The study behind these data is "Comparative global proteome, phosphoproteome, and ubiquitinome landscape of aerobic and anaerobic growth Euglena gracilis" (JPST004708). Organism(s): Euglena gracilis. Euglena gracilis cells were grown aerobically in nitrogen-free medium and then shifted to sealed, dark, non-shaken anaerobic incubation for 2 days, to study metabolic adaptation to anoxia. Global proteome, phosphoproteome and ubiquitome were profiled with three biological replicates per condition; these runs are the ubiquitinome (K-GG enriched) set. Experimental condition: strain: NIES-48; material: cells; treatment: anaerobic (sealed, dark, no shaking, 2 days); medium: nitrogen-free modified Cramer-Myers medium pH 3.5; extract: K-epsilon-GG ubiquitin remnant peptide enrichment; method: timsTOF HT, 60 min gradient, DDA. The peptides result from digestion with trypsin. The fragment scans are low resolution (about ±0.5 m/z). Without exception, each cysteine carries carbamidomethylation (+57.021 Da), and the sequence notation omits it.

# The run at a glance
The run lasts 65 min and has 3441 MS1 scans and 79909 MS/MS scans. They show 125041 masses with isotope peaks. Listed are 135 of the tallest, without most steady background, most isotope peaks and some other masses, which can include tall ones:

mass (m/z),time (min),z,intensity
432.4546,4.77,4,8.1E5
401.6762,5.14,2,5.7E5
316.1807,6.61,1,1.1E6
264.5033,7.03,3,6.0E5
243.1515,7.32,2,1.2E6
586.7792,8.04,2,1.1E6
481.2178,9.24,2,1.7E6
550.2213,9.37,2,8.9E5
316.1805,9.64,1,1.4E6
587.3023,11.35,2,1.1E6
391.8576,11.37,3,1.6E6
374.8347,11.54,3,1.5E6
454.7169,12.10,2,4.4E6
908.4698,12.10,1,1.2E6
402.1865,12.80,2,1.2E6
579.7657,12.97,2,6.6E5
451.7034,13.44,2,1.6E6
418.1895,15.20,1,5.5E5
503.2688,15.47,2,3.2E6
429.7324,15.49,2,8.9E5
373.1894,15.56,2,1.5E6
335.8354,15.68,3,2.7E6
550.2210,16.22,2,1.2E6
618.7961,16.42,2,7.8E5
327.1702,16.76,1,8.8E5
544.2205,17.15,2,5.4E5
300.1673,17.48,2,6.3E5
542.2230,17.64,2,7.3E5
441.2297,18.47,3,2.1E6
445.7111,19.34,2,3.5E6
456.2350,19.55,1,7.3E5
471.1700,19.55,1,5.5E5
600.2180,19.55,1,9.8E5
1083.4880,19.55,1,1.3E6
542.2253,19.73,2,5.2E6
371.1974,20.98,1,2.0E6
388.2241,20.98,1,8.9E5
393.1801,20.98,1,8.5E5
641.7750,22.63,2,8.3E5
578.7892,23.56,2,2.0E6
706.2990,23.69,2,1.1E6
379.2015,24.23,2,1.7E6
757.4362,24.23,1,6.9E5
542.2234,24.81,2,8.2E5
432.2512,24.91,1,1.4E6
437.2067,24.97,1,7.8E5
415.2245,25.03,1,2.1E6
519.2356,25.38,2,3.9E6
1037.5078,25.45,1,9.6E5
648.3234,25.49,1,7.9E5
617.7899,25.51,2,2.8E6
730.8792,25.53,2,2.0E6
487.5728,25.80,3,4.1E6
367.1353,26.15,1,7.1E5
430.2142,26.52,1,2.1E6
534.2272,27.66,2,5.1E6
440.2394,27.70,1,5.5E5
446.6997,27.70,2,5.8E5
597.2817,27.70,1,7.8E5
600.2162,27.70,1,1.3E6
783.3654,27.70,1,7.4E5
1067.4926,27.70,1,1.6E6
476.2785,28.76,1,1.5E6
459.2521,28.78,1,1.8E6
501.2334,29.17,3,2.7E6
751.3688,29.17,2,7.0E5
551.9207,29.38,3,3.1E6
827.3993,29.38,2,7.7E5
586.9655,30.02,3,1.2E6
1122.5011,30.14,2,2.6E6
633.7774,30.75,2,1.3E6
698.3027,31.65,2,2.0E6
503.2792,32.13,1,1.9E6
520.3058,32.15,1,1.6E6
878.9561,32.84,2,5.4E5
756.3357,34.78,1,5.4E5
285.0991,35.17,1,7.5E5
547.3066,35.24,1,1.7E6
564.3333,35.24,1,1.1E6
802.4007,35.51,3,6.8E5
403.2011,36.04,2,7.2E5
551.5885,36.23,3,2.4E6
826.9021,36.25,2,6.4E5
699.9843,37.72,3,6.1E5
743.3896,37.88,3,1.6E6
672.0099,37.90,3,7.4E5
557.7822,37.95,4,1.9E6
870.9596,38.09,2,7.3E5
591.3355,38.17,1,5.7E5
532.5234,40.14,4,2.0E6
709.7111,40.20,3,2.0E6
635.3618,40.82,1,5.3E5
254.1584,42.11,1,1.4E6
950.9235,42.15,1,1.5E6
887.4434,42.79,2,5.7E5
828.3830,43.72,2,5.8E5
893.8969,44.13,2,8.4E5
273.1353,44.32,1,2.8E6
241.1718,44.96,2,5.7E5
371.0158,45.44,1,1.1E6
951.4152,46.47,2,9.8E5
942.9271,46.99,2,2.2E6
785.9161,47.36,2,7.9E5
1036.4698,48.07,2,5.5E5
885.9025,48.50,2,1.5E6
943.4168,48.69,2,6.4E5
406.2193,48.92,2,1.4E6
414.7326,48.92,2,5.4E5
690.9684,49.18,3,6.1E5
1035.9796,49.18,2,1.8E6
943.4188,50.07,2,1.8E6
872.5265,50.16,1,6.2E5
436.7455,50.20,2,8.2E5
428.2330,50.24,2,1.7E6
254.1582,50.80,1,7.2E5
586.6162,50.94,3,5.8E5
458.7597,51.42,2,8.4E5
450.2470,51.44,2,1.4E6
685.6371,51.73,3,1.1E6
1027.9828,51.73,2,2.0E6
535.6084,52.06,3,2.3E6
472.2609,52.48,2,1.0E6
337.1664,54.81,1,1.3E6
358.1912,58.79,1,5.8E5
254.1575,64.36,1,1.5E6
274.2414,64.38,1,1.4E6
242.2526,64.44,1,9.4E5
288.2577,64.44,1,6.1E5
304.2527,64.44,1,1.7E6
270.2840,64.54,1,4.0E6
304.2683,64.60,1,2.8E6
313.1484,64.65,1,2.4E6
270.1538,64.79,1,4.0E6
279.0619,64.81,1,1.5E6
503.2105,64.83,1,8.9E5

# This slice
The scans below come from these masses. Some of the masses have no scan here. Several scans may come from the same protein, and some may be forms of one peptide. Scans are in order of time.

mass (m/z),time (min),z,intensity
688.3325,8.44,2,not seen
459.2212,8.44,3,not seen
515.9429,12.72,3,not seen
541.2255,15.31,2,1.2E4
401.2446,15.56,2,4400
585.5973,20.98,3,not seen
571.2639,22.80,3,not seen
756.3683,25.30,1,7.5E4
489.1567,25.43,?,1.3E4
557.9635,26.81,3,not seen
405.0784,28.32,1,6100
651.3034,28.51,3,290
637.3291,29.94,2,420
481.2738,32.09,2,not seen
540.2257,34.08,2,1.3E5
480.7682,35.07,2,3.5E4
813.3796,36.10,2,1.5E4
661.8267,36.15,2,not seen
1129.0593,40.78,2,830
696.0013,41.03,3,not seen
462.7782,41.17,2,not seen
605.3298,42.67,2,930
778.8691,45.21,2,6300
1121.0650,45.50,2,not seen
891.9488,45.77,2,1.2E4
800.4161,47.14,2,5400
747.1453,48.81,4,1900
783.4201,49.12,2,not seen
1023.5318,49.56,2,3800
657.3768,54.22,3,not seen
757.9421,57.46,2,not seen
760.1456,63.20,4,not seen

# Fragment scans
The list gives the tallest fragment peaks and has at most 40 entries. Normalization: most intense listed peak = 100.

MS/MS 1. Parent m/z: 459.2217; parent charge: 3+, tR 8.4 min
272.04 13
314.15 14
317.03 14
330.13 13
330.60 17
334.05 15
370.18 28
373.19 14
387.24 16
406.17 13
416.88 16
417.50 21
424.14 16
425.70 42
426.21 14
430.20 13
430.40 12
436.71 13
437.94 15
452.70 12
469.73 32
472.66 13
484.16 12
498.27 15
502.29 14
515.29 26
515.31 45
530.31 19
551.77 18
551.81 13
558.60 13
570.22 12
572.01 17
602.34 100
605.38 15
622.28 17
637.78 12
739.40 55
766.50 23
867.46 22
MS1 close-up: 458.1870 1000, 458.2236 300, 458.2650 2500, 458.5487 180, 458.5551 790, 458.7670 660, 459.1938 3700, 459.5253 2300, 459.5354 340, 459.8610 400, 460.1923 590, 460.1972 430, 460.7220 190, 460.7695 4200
Shortlist:
* NCYAQHSQVLR (very strong)
Peak annotations:
ion	m/z
y5	602.34
y6	739.40
y4	515.31
y8 2+	469.73
y6 2+ or y3-NH3	370.18
y7	867.46
y9 2+	551.77
y3	387.24
y4-NH3	498.27

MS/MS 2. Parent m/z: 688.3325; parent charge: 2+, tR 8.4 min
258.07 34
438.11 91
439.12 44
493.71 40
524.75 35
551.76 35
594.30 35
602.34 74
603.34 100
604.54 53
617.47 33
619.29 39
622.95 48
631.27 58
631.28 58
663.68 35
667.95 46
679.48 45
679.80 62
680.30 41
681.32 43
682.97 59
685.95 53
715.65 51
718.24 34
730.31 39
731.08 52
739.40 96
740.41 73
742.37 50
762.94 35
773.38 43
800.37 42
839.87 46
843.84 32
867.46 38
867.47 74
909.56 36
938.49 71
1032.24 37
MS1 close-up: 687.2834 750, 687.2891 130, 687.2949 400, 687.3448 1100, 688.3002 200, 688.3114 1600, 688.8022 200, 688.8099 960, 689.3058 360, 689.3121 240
The same neutral mass as scan 1, at another charge and at about the same time. Recurring here: that scan's y5, y6 and y7.
Shortlist:
* NCYAQHSQVLR (very strong)
Peak annotations:
ion	m/z
y6	739.40
b3	438.11
y5	602.34
y7	867.47
y8	938.49
y10 2+	631.27
prec-H2O 2+	679.48
b2-NH3	258.07

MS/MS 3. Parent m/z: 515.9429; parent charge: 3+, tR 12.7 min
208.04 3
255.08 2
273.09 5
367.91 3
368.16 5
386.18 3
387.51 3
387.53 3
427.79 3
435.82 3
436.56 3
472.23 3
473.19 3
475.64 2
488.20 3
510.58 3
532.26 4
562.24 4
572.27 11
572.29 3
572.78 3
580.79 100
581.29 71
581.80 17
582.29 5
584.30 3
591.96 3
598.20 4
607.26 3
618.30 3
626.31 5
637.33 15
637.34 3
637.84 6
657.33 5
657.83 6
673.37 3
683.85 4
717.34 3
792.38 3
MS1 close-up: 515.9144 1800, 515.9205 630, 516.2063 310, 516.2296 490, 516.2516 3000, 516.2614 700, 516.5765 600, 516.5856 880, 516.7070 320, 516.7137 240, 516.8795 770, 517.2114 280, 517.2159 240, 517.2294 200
Shortlist: unknown

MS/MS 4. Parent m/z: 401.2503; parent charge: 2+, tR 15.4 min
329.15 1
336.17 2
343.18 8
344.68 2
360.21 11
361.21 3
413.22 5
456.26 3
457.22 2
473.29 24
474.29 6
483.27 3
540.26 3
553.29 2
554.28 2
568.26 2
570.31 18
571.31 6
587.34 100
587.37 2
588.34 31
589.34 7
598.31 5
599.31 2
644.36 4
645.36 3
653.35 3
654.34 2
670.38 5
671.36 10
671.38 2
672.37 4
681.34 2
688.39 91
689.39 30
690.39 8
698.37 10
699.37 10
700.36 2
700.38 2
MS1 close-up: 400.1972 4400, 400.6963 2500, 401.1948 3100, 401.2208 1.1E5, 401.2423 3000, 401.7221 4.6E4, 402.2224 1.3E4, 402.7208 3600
Shortlist:
* TLKVQGR (weak)
Peak annotations:
ion	m/z
y5	587.34
b5	570.31
y3	360.21
b3	343.18
b5 M+1	571.31
y3 M+1	361.21

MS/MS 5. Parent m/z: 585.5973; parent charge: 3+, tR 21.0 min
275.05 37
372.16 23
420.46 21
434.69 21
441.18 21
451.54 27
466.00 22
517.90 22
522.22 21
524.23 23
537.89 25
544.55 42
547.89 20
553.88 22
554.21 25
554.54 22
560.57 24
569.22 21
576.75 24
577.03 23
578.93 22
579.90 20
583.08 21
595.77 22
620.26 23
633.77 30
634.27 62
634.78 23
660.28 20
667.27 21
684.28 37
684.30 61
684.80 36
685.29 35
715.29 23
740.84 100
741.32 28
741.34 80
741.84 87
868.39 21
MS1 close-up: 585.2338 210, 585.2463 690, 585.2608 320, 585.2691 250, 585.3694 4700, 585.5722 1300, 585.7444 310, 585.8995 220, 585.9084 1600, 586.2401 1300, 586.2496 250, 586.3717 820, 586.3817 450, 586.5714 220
Shortlist:
* NCLTNFHGM[+15.9949]SLTTDK (strong)
Peak annotations:
ion	m/z
y13 2+	740.84
y11 2+	634.27
y12 2+	684.30
b2	275.05
y10 2+	576.75
y8 2+	434.69
y8	868.39
y14 3+	547.89

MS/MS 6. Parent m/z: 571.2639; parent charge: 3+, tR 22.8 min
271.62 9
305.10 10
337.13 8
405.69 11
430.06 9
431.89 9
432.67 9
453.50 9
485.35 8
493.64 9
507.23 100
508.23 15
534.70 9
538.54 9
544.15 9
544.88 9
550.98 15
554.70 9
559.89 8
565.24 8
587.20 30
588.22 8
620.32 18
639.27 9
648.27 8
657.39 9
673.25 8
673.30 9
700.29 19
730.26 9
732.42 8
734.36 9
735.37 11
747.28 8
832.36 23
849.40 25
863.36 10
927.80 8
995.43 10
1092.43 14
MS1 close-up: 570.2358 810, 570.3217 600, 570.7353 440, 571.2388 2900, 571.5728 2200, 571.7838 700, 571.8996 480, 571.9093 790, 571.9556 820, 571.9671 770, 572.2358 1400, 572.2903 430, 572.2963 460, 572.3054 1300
Shortlist:
* STGHGM[+15.9949]IYDNLSICK (strong)
Peak annotations:
ion	m/z
y4	507.23
b6	587.20
y7	849.40
y7-NH3	832.36
b7	700.29
y5	620.32
y4 M+1	508.23
b10	1092.43
y8-NH3	995.43
b8	863.36
y6	734.36
b6 M+1	588.22
prec-H2O 3+	565.24

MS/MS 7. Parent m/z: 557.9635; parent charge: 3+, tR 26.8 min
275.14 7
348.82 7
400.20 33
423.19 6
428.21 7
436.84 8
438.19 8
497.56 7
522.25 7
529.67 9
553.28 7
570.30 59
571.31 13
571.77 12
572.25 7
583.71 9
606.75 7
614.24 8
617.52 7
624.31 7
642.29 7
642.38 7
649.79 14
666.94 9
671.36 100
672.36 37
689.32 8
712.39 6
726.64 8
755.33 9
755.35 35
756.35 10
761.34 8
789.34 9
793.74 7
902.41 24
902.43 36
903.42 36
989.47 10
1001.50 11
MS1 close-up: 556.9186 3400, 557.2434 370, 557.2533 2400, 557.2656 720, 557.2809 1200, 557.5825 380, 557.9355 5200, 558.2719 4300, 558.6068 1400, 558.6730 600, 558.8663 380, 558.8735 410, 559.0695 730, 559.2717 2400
Shortlist:
* IERDPSGFVTGIPQR (strong)
Peak annotations:
ion	m/z
y6	671.36
y5	570.30
y6 M+1	672.36
b8	902.43
b7	755.35
y3	400.20
y5 M+1	571.31
b9	1001.50
b7 M+1	756.35
y5-NH3	553.28
y10-H2O 2+	522.25

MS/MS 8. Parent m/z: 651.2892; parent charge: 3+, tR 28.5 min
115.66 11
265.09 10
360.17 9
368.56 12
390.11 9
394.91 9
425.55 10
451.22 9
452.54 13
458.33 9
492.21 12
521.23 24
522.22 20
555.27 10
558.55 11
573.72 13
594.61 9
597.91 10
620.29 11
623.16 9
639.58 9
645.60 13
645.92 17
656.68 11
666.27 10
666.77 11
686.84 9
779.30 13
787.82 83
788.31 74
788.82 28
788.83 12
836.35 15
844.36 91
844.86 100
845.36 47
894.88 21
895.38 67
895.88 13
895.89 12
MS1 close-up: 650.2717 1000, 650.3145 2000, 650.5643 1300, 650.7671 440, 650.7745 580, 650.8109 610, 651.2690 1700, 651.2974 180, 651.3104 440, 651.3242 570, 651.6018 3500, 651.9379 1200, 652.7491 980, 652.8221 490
Shortlist:
* YTINEDGHTDWVSCVR (very strong)
Peak annotations:
ion	m/z
y14 2+	844.86
y13 2+	787.82
y15 2+	895.38
y4	521.23
b10 2+	573.72
prec-H2O 3+	645.60
b4	492.21
y5	620.29
b2	265.09
y11 2+	666.27
b3-H2O	360.17

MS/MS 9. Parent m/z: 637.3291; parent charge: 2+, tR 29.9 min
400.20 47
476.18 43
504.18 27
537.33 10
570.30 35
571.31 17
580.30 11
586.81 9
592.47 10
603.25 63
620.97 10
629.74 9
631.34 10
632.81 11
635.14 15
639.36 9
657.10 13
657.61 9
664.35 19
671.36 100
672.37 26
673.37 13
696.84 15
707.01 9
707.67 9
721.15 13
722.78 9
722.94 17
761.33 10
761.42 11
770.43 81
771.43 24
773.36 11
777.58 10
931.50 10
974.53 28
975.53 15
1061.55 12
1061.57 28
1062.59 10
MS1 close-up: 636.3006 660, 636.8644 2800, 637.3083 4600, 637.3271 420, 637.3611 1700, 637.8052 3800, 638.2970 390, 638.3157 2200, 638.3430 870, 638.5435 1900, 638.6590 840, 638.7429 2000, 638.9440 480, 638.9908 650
Relative to scan 7, the neutral mass is about 398.23 Da lighter. Recurring here: scan 7's y3, y5 and y6. Shifted by that mass: that scan's b8 to 504.18 (b5 here), b9 to 603.25 (b6 here).
Shortlist:
* DPSGFVTGIPQR (very strong)
Peak annotations:
ion	m/z
y6	671.36
y7	770.43
b6	603.25
y3	400.20
a5	476.18
y5	570.30
y10	1061.57
y9	974.53
b5	504.18
y6 M+1	672.37
y7 M+1	771.43
y5 M+1	571.31
y9 M+1	975.53
b8	761.42
y10 M+1	1062.59

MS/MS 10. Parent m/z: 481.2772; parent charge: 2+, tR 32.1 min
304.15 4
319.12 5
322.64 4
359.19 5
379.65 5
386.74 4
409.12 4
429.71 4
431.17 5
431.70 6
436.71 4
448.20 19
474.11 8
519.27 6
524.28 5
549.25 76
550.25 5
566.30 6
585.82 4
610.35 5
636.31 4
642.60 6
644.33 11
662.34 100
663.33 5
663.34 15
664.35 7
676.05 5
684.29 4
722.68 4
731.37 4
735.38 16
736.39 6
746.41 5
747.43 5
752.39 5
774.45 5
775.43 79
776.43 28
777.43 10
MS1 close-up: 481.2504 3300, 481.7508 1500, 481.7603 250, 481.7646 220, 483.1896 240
Shortlist:
* SVILTWSR (very strong)
Peak annotations:
ion	m/z
y5	662.34
y6	775.43
y4	549.25
y6 M+1	776.43
y3	448.20
y5-H2O	644.33
y3-NH3	431.17
y4 M+1	550.25
y5 M+1	663.33

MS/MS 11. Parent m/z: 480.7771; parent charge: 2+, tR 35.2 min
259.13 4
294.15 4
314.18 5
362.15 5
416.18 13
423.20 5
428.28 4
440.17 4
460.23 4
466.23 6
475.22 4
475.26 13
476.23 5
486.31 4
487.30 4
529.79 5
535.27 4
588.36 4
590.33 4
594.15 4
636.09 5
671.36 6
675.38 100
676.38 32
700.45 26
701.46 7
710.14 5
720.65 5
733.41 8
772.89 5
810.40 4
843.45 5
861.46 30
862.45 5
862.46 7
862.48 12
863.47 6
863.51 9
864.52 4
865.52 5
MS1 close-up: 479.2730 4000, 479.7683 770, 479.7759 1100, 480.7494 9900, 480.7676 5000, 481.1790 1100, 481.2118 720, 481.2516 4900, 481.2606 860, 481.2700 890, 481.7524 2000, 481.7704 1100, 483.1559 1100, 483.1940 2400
Shortlist:
* VWSLTNLK (very strong)
Peak annotations:
ion	m/z
y6	675.38
y6 M+1	676.38
y7	861.46
y4	475.26
y7-H2O	843.45
y7 M+1	862.45
y4 M+1	476.23
y5	588.36
b4	486.31

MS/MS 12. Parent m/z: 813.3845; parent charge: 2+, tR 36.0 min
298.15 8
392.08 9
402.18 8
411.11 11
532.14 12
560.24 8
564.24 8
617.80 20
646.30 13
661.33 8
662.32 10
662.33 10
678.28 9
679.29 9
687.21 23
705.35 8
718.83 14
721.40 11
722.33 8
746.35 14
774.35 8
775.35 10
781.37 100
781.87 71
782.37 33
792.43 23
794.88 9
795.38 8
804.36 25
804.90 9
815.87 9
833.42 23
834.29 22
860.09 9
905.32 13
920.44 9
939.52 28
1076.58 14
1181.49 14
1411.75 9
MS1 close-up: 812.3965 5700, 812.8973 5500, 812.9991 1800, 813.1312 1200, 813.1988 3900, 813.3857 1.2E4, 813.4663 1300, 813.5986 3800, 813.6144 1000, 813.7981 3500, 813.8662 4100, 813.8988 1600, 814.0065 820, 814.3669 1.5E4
Shortlist:
* [+42.0106]-M[+15.9949]DSTGHFAYLGQLK (very strong)
Peak annotations:
ion	m/z
y8	939.52
prec-H2O 2+	804.36
y7	792.43
b6	687.21
y11 2+	617.80
b10	1181.49
y9	1076.58
y13 2+	718.83
b8	905.32
b5-H2O	532.14
y6	721.40
y7-NH3	775.35
b3	392.08
y7-H2O	774.35
y12 2+	661.33

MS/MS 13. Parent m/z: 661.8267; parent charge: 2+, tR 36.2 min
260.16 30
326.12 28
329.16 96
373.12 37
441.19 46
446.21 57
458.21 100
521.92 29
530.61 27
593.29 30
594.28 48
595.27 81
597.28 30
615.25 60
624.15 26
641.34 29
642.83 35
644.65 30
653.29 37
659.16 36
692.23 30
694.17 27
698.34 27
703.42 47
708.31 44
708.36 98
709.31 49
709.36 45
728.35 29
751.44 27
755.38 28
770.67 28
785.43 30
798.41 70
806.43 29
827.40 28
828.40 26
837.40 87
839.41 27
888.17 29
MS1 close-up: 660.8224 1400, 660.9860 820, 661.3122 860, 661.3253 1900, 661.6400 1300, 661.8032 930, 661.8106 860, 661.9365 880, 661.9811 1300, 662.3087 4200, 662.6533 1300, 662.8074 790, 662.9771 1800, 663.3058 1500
Shortlist:
* [-17.0265]-QFNIEIEHPGR (moderate)
Peak annotations:
ion	m/z
a4	458.21
y6	708.36
y3	329.16
y7	837.40
y5	595.27
b5	615.25
y6 M+1	709.31
b3	373.12
b5-H2O	597.28
b6	728.35
b7-H2O	839.41

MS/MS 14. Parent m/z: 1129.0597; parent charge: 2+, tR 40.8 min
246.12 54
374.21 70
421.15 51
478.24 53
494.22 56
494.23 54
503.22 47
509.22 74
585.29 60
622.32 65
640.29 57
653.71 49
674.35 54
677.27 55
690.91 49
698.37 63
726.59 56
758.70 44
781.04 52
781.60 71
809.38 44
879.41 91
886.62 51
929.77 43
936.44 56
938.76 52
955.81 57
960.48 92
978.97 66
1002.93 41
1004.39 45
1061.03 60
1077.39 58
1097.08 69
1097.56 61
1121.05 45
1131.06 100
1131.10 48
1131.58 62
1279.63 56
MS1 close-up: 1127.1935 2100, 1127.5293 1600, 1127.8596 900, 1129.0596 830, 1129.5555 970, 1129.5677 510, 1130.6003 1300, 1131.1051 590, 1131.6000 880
Shortlist:
* M[+15.9949]FEIISAAVTKSDLQSCVK[+114.0429] (weak)
* M[+15.9949]FEIISAAVTK[+114.0429]SDLQSCVK (very weak)
Peak annotations (top candidate):
ion	m/z
b8	879.41
y10 2+	640.29
y10	1279.63

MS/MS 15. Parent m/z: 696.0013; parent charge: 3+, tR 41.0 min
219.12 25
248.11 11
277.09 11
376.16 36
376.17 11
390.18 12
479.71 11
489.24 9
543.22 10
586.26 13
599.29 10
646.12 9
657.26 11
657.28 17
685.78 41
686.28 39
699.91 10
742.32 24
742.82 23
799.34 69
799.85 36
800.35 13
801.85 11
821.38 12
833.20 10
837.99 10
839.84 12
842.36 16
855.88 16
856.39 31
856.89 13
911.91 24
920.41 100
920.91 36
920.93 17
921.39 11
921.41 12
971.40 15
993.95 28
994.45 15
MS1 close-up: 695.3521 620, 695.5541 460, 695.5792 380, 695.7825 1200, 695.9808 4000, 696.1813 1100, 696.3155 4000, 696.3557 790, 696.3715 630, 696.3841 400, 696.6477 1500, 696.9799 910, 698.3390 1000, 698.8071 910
Shortlist:
* VFELNLGDLNEDESQAHR (very strong)
Peak annotations:
ion	m/z
y16 2+	920.41
y14 2+	799.34
y12 2+	685.78
b3	376.16
y15 2+	856.39
y17 2+	993.95
a2	219.12
y13 2+	742.32
y11 2+	657.28
y7	842.36
y8	971.40
b5-NH3	586.26
y9 2+	543.22
b4	489.24

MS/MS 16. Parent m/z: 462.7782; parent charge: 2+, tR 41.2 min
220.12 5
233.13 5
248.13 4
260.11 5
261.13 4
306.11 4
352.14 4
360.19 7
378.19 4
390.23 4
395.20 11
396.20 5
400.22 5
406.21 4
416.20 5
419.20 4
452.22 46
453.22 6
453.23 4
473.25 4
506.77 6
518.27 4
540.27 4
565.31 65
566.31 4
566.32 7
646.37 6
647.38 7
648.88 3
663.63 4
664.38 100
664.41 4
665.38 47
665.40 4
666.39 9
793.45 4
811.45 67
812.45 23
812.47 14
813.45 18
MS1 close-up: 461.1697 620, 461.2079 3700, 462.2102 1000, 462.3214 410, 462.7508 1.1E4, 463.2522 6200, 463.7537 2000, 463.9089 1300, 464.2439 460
Shortlist:
* IFVIGFTK (very strong)
Peak annotations:
ion	m/z
y6	664.38
y7	811.45
y5	565.31
y4	452.22
y7 M+1	812.45
y3	395.20
b3	360.19
y6-NH3	647.38
y4 M+1	453.22
y6-H2O	646.37
a2	233.13
b4	473.25
b2	261.13
y2	248.13
y5 M+1	566.31
y3-NH3	378.19
y7 2+	406.21
y7-H2O	793.45

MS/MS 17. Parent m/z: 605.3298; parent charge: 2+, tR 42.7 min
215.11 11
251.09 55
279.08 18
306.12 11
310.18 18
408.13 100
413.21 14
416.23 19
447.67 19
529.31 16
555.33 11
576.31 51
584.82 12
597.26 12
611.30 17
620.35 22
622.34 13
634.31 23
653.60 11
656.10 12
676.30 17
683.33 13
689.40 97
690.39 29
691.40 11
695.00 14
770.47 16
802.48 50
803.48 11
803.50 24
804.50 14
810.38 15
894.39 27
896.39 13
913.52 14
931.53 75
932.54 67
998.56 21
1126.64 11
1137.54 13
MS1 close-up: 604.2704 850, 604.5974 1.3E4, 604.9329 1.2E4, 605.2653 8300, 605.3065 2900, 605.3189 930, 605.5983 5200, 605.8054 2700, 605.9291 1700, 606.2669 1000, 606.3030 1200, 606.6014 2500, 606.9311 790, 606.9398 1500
Shortlist:
* MFEIISAAVTK (strong)
Peak annotations:
ion	m/z
b3	408.13
y7	689.40
y9	931.53
a2	251.09
y6	576.31
y8	802.48
y7 M+1	690.39
b5	634.31
b2	279.08
y9-H2O	913.52
y8 M+1	803.48

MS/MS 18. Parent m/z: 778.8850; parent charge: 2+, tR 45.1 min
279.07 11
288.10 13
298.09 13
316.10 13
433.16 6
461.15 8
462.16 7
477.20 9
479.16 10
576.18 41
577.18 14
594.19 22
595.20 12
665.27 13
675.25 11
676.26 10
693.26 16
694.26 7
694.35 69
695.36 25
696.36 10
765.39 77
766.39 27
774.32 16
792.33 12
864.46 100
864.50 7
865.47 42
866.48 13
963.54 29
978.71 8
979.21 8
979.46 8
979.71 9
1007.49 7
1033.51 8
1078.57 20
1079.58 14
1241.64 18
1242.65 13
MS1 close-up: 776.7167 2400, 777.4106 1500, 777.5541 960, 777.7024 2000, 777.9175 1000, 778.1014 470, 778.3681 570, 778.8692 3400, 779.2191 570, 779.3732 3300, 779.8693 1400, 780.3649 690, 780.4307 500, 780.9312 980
Shortlist:
* EWYDVVAPTTFTK (very strong)
Peak annotations:
ion	m/z
y8	864.46
y7	765.39
y6	694.35
b4-H2O	576.18
y9	963.54
y7 M+1	766.39
y6 M+1	695.36
b4	594.19
y10	1078.57
y11	1241.64
b5	693.26
b6-H2O	774.32
b4-H2O M+1	577.18
y10 M+1	1079.58
b2	316.10
a2	288.10
a5	665.27
b2-H2O	298.09
y11 M+1	1242.65
b6	792.33
b5-H2O	675.25
b3	479.16
a9	1033.51
b3-H2O	461.15
y8 2+	433.16

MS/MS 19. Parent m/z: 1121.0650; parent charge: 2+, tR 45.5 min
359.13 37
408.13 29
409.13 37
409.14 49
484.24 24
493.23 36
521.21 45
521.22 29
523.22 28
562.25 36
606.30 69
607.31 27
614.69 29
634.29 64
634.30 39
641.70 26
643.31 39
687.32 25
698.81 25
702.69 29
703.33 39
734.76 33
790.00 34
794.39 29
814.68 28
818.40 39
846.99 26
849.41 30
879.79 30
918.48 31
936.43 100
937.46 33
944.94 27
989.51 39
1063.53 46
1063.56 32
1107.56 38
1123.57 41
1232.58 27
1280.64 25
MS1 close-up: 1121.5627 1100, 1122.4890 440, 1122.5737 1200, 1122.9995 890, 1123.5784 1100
Shortlist:
* MFEIISAAVTK[+114.0429]SDLQSCVK (strong)
Peak annotations:
ion	m/z
y8	936.43
a5	606.30
b5	634.29
b10	1063.53
b4	521.21
b6-H2O	703.33
y4	493.23
y8 M+1	937.46
y7	849.41
b3	408.13

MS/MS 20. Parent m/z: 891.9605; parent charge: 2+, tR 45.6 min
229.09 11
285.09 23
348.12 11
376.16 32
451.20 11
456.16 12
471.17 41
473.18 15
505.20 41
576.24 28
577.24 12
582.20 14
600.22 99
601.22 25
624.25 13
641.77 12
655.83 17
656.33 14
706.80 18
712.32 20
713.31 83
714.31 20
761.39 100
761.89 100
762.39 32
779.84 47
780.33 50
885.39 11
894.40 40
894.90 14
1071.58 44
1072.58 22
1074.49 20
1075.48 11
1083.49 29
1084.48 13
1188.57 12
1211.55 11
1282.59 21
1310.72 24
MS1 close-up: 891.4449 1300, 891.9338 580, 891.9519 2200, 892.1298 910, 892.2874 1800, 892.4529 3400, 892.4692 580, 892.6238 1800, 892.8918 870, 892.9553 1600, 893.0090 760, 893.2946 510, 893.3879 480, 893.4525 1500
Shortlist:
* FNPNPAAPLIVSGGWDK (strong)
Peak annotations:
ion	m/z
y15 2+	761.39
y14 2+	713.31
y10	1071.58
y4	505.20
y13	1310.72
y10 M+1	1072.58
b7	712.32
y13 2+	655.83
b4	473.18
b6-NH3	624.25
b4-NH3	456.16

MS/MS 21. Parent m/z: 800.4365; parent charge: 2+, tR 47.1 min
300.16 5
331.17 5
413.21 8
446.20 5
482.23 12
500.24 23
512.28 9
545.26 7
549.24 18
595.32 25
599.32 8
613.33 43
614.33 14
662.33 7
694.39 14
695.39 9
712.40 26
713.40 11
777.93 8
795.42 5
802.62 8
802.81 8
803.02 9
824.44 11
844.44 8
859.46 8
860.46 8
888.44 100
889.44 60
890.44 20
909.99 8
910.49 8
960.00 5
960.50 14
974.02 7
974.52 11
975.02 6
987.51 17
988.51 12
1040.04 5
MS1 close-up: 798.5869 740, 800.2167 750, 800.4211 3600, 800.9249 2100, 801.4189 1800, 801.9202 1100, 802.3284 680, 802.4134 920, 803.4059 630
Shortlist:
* SIVAELVPELPAM[+15.9949]SK (strong)
Peak annotations:
ion	m/z
y8	888.44
y8 M+1	889.44
b6	613.33
b7	712.40
b6-H2O	595.32
b5	500.24
y5	549.24
y9	987.51
b7-H2O	694.39
b6 M+1	614.33
b5-H2O	482.23
y9 M+1	988.51
b7 M+1	713.40
a9	910.49
y6	662.33
b3	300.16

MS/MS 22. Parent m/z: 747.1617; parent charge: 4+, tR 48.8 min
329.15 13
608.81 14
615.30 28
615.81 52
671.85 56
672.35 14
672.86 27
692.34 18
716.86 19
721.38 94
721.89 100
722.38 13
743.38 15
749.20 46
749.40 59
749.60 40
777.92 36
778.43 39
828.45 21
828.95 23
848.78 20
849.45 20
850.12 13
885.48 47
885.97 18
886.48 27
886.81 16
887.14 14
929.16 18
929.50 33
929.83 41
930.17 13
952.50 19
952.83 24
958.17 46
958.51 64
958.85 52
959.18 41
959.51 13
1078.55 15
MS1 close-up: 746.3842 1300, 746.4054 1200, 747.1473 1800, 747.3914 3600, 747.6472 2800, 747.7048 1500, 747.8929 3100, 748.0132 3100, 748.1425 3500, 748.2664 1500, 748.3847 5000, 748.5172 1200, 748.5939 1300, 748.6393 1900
Shortlist:
* ISQIFKIQEENTIVLFGFRTKFGGGR (very strong)
Peak annotations:
ion	m/z
y13 2+	721.89
b8	958.51
y12 2+	671.85
y16 2+	885.48
y25 3+	958.17
y14 2+	778.43
y24 3+	929.50
y11 2+	615.30
y15 2+	828.95
y22 3+	848.78
b16 2+	952.50
y19 2+	1078.55
b10 2+	608.81
b3	329.15

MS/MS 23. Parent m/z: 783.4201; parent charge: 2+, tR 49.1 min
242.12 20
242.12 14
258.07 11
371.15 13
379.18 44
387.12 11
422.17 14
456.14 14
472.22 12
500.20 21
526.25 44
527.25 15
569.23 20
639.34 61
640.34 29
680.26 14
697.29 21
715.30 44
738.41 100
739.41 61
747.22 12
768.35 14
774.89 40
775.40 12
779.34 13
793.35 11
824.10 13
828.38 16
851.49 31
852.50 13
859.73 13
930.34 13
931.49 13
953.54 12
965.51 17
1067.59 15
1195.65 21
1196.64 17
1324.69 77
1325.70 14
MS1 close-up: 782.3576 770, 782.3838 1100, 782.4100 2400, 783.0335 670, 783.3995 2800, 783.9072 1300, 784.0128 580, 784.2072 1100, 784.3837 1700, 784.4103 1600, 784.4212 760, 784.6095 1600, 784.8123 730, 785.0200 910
Shortlist:
* IQEENTIVLFGFR (very strong)
Peak annotations:
ion	m/z
y6	738.41
y11	1324.69
y6 M+1	739.41
y5	639.34
y3	379.18
b6	715.30
y4	526.25
y7	851.49
y5 M+1	640.34
b6-H2O	697.29
b4	500.20
y10	1195.65
b2	242.12
y10 M+1	1196.64
b7	828.38
y4 M+1	527.25
y11 M+1	1325.70
y7 M+1	852.50
b3	371.15
a4	472.22
prec-NH3 2+	775.40

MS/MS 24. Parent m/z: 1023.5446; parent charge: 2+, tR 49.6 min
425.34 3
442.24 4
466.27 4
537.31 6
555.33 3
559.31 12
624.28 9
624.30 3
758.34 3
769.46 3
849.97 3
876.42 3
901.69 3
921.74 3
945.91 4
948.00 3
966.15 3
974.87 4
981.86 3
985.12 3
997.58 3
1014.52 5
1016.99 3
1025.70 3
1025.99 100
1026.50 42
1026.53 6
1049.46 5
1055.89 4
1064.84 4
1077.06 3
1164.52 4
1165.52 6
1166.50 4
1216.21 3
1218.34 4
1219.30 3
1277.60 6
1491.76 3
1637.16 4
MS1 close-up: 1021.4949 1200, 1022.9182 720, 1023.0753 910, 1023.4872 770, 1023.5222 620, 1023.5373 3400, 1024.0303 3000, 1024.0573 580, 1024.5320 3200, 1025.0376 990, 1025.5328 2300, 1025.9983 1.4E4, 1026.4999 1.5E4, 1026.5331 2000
Shortlist:
* LGIASITILDTNCDPTLTK (strong)
Peak annotations:
ion	m/z
y5	559.31
y11	1277.60
b6-H2O	537.31
y9	1049.46
prec-H2O 2+	1014.52
y10	1164.52
b5	442.24
b6	555.33
b8	769.46
y13	1491.76
b10	997.58

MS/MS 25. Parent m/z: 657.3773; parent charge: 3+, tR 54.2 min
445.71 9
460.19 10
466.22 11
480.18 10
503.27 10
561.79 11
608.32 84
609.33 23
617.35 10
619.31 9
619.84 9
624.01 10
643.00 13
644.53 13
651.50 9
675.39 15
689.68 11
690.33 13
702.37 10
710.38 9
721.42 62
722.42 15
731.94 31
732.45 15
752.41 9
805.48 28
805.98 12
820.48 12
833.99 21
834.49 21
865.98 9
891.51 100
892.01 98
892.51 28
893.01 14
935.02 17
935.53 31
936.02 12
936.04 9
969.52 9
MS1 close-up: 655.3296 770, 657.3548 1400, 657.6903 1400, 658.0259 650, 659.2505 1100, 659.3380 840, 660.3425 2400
Shortlist:
* TSDGFLLRIFVIGFTKR (very strong)
Peak annotations:
ion	m/z
y15 2+	891.51
y5	608.32
y6	721.42
y16 2+	935.53
y12 2+	731.94
y13 2+	805.48
y5 M+1	609.33
y14 2+	833.99
y6 M+1	722.42
y11 2+	675.39
y7	820.48
b13 2+	710.38
b8 2+	445.71
prec-H2O 3+	651.50

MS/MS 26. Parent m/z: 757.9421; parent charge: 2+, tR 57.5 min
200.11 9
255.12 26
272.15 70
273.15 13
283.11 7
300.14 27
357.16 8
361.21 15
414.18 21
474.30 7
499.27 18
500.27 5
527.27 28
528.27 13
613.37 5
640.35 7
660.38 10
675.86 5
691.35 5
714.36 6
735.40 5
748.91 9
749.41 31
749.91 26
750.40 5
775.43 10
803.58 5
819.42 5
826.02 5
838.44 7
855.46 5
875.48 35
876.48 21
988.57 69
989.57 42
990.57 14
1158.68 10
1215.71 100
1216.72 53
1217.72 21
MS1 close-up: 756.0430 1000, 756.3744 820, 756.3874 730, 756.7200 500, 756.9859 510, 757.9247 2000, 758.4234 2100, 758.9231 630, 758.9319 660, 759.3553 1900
Shortlist:
* WLGGILTNWITIK (very strong)
Peak annotations:
ion	m/z
y11	1215.71
a2	272.15
y8	988.57
y11 M+1	1216.72
y8 M+1	989.57
y7	875.48
b5	527.27
b2	300.14
prec-NH3 2+	749.91
y7 M+1	876.48
b4	414.18
a5	499.27
y3	361.21
b5 M+1	528.27
y10	1158.68
y5	660.38
prec-H2O 2+	748.91
b3	357.16
b8-NH3	838.44
b2-NH3	283.11
b6	640.35
y4	474.30
b8	855.46

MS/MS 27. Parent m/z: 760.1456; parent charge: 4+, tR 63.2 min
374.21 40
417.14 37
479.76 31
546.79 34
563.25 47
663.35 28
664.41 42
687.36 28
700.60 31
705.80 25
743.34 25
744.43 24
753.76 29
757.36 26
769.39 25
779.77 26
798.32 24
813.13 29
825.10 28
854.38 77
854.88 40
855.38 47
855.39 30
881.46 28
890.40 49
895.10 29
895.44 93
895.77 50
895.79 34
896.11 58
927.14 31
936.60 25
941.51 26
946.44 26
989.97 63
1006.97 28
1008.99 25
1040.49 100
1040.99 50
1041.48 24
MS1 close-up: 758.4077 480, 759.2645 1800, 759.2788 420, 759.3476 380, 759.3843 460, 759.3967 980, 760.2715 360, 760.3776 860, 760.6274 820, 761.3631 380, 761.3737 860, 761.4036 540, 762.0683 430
Shortlist: unidentified

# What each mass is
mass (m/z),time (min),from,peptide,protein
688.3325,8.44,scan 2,NCYAQHSQVLR,Small ribosomal subunit protein eS1 (A0A7L5NWN2)
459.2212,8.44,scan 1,NCYAQHSQVLR,Small ribosomal subunit protein eS1 (A0A7L5NWN2)
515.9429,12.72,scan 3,unlabelled,-
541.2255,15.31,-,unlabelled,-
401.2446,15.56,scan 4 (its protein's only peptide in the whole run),TLKVQGR (uncertain),"ITIH4 of Bos taurus, a contaminant, if the peptide is right (rests on one peptide)"
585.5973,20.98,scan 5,NCLTNFHGM[+15.9949]SLTTDK,Small ribosomal subunit protein eS1 (A0A7L5NWN2)
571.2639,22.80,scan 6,STGHGM[+15.9949]IYDNLSICK,40S small subunit ribosomal protein eS24 (A0A7L5NWP1)
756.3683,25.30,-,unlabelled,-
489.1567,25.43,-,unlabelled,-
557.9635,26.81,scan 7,IERDPSGFVTGIPQR,40S small subunit ribosomal protein RACK1 (A0A7L5NWI3)
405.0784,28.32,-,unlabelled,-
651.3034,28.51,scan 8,YTINEDGHTDWVSCVR,40S small subunit ribosomal protein RACK1 (A0A7L5NWI3)
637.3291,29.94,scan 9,DPSGFVTGIPQR,40S small subunit ribosomal protein RACK1 (A0A7L5NWI3)
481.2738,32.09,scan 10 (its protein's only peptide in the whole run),SVILTWSR,rps19 (rests on one peptide)
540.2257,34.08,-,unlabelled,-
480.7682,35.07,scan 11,VWSLTNLK,40S small subunit ribosomal protein RACK1 (A0A7L5NWI3)
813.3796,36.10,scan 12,[+42.0106]-M[+15.9949]DSTGHFAYLGQLK,40S small subunit ribosomal protein RACK1 (A0A7L5NWI3)
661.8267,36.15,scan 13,[-17.0265]-QFNIEIEHPGR (uncertain),"40S small subunit ribosomal protein eS24 (A0A7L5NWP1), if the peptide is right"
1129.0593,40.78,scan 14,M[+15.9949]FEIISAAVTKSDLQSCVK[+114.0429] (only a guess),"Small ribosomal subunit protein eS1 (A0A7L5NWN2), if the peptide is right"
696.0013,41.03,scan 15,VFELNLGDLNEDESQAHR,Small ribosomal subunit protein eS1 (A0A7L5NWN2)
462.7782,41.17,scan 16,IFVIGFTK,Small ribosomal subunit protein eS1 (A0A7L5NWN2)
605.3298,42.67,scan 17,MFEIISAAVTK,Small ribosomal subunit protein eS1 (A0A7L5NWN2)
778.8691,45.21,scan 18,EWYDVVAPTTFTK,Small ribosomal subunit protein eS1 (A0A7L5NWN2)
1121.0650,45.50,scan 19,MFEIISAAVTK[+114.0429]SDLQSCVK,Small ribosomal subunit protein eS1 (A0A7L5NWN2)
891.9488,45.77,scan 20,FNPNPAAPLIVSGGWDK,40S small subunit ribosomal protein RACK1 (A0A7L5NWI3)
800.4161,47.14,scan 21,SIVAELVPELPAM[+15.9949]SK,40S small subunit ribosomal protein RACK1 (A0A7L5NWI3)
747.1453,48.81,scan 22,ISQIFKIQEENTIVLFGFRTKFGGGR,40S small subunit ribosomal protein eS24 (A0A7L5NWP1)
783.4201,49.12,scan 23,IQEENTIVLFGFR,40S small subunit ribosomal protein eS24 (A0A7L5NWP1)
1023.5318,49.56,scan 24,LGIASITILDTNCDPTLTK,rps2
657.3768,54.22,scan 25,TSDGFLLRIFVIGFTKR,Small ribosomal subunit protein eS1 (A0A7L5NWN2)
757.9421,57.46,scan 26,WLGGILTNWITIK,rps2
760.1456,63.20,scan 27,unlabelled,-

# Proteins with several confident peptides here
- Scans 1, 2, 5, 15, 16, 17, 18, 19 and 25: 8 peptides of Small ribosomal subunit protein eS1 (A0A7L5NWN2, Euglena gracilis). These scans cover residues 26-38, 63-80, 93-107, 127-143, 151-161 and 166-184 of its 249 residues. Scan 14 may belong here too.
- Scans 6, 22 and 23: 3 peptides of 40S small subunit ribosomal protein eS24 (A0A7L5NWP1, Euglena gracilis). These scans cover residues 48-88 of its 137 residues. Scan 13 may belong here too.
- Scans 7, 8, 9, 11, 12, 20 and 21: 7 peptides of 40S small subunit ribosomal protein RACK1 (A0A7L5NWI3, Euglena gracilis). These scans cover residues 1-14, 47-61, 144-176, 180-187 and 269-283 of its 317 residues.
- Scans 24 and 26: 2 peptides of Small ribosomal subunit protein uS2c (rps2, P30389, Euglena gracilis). These scans cover residues 94-106 and 176-194 of its 240 residues.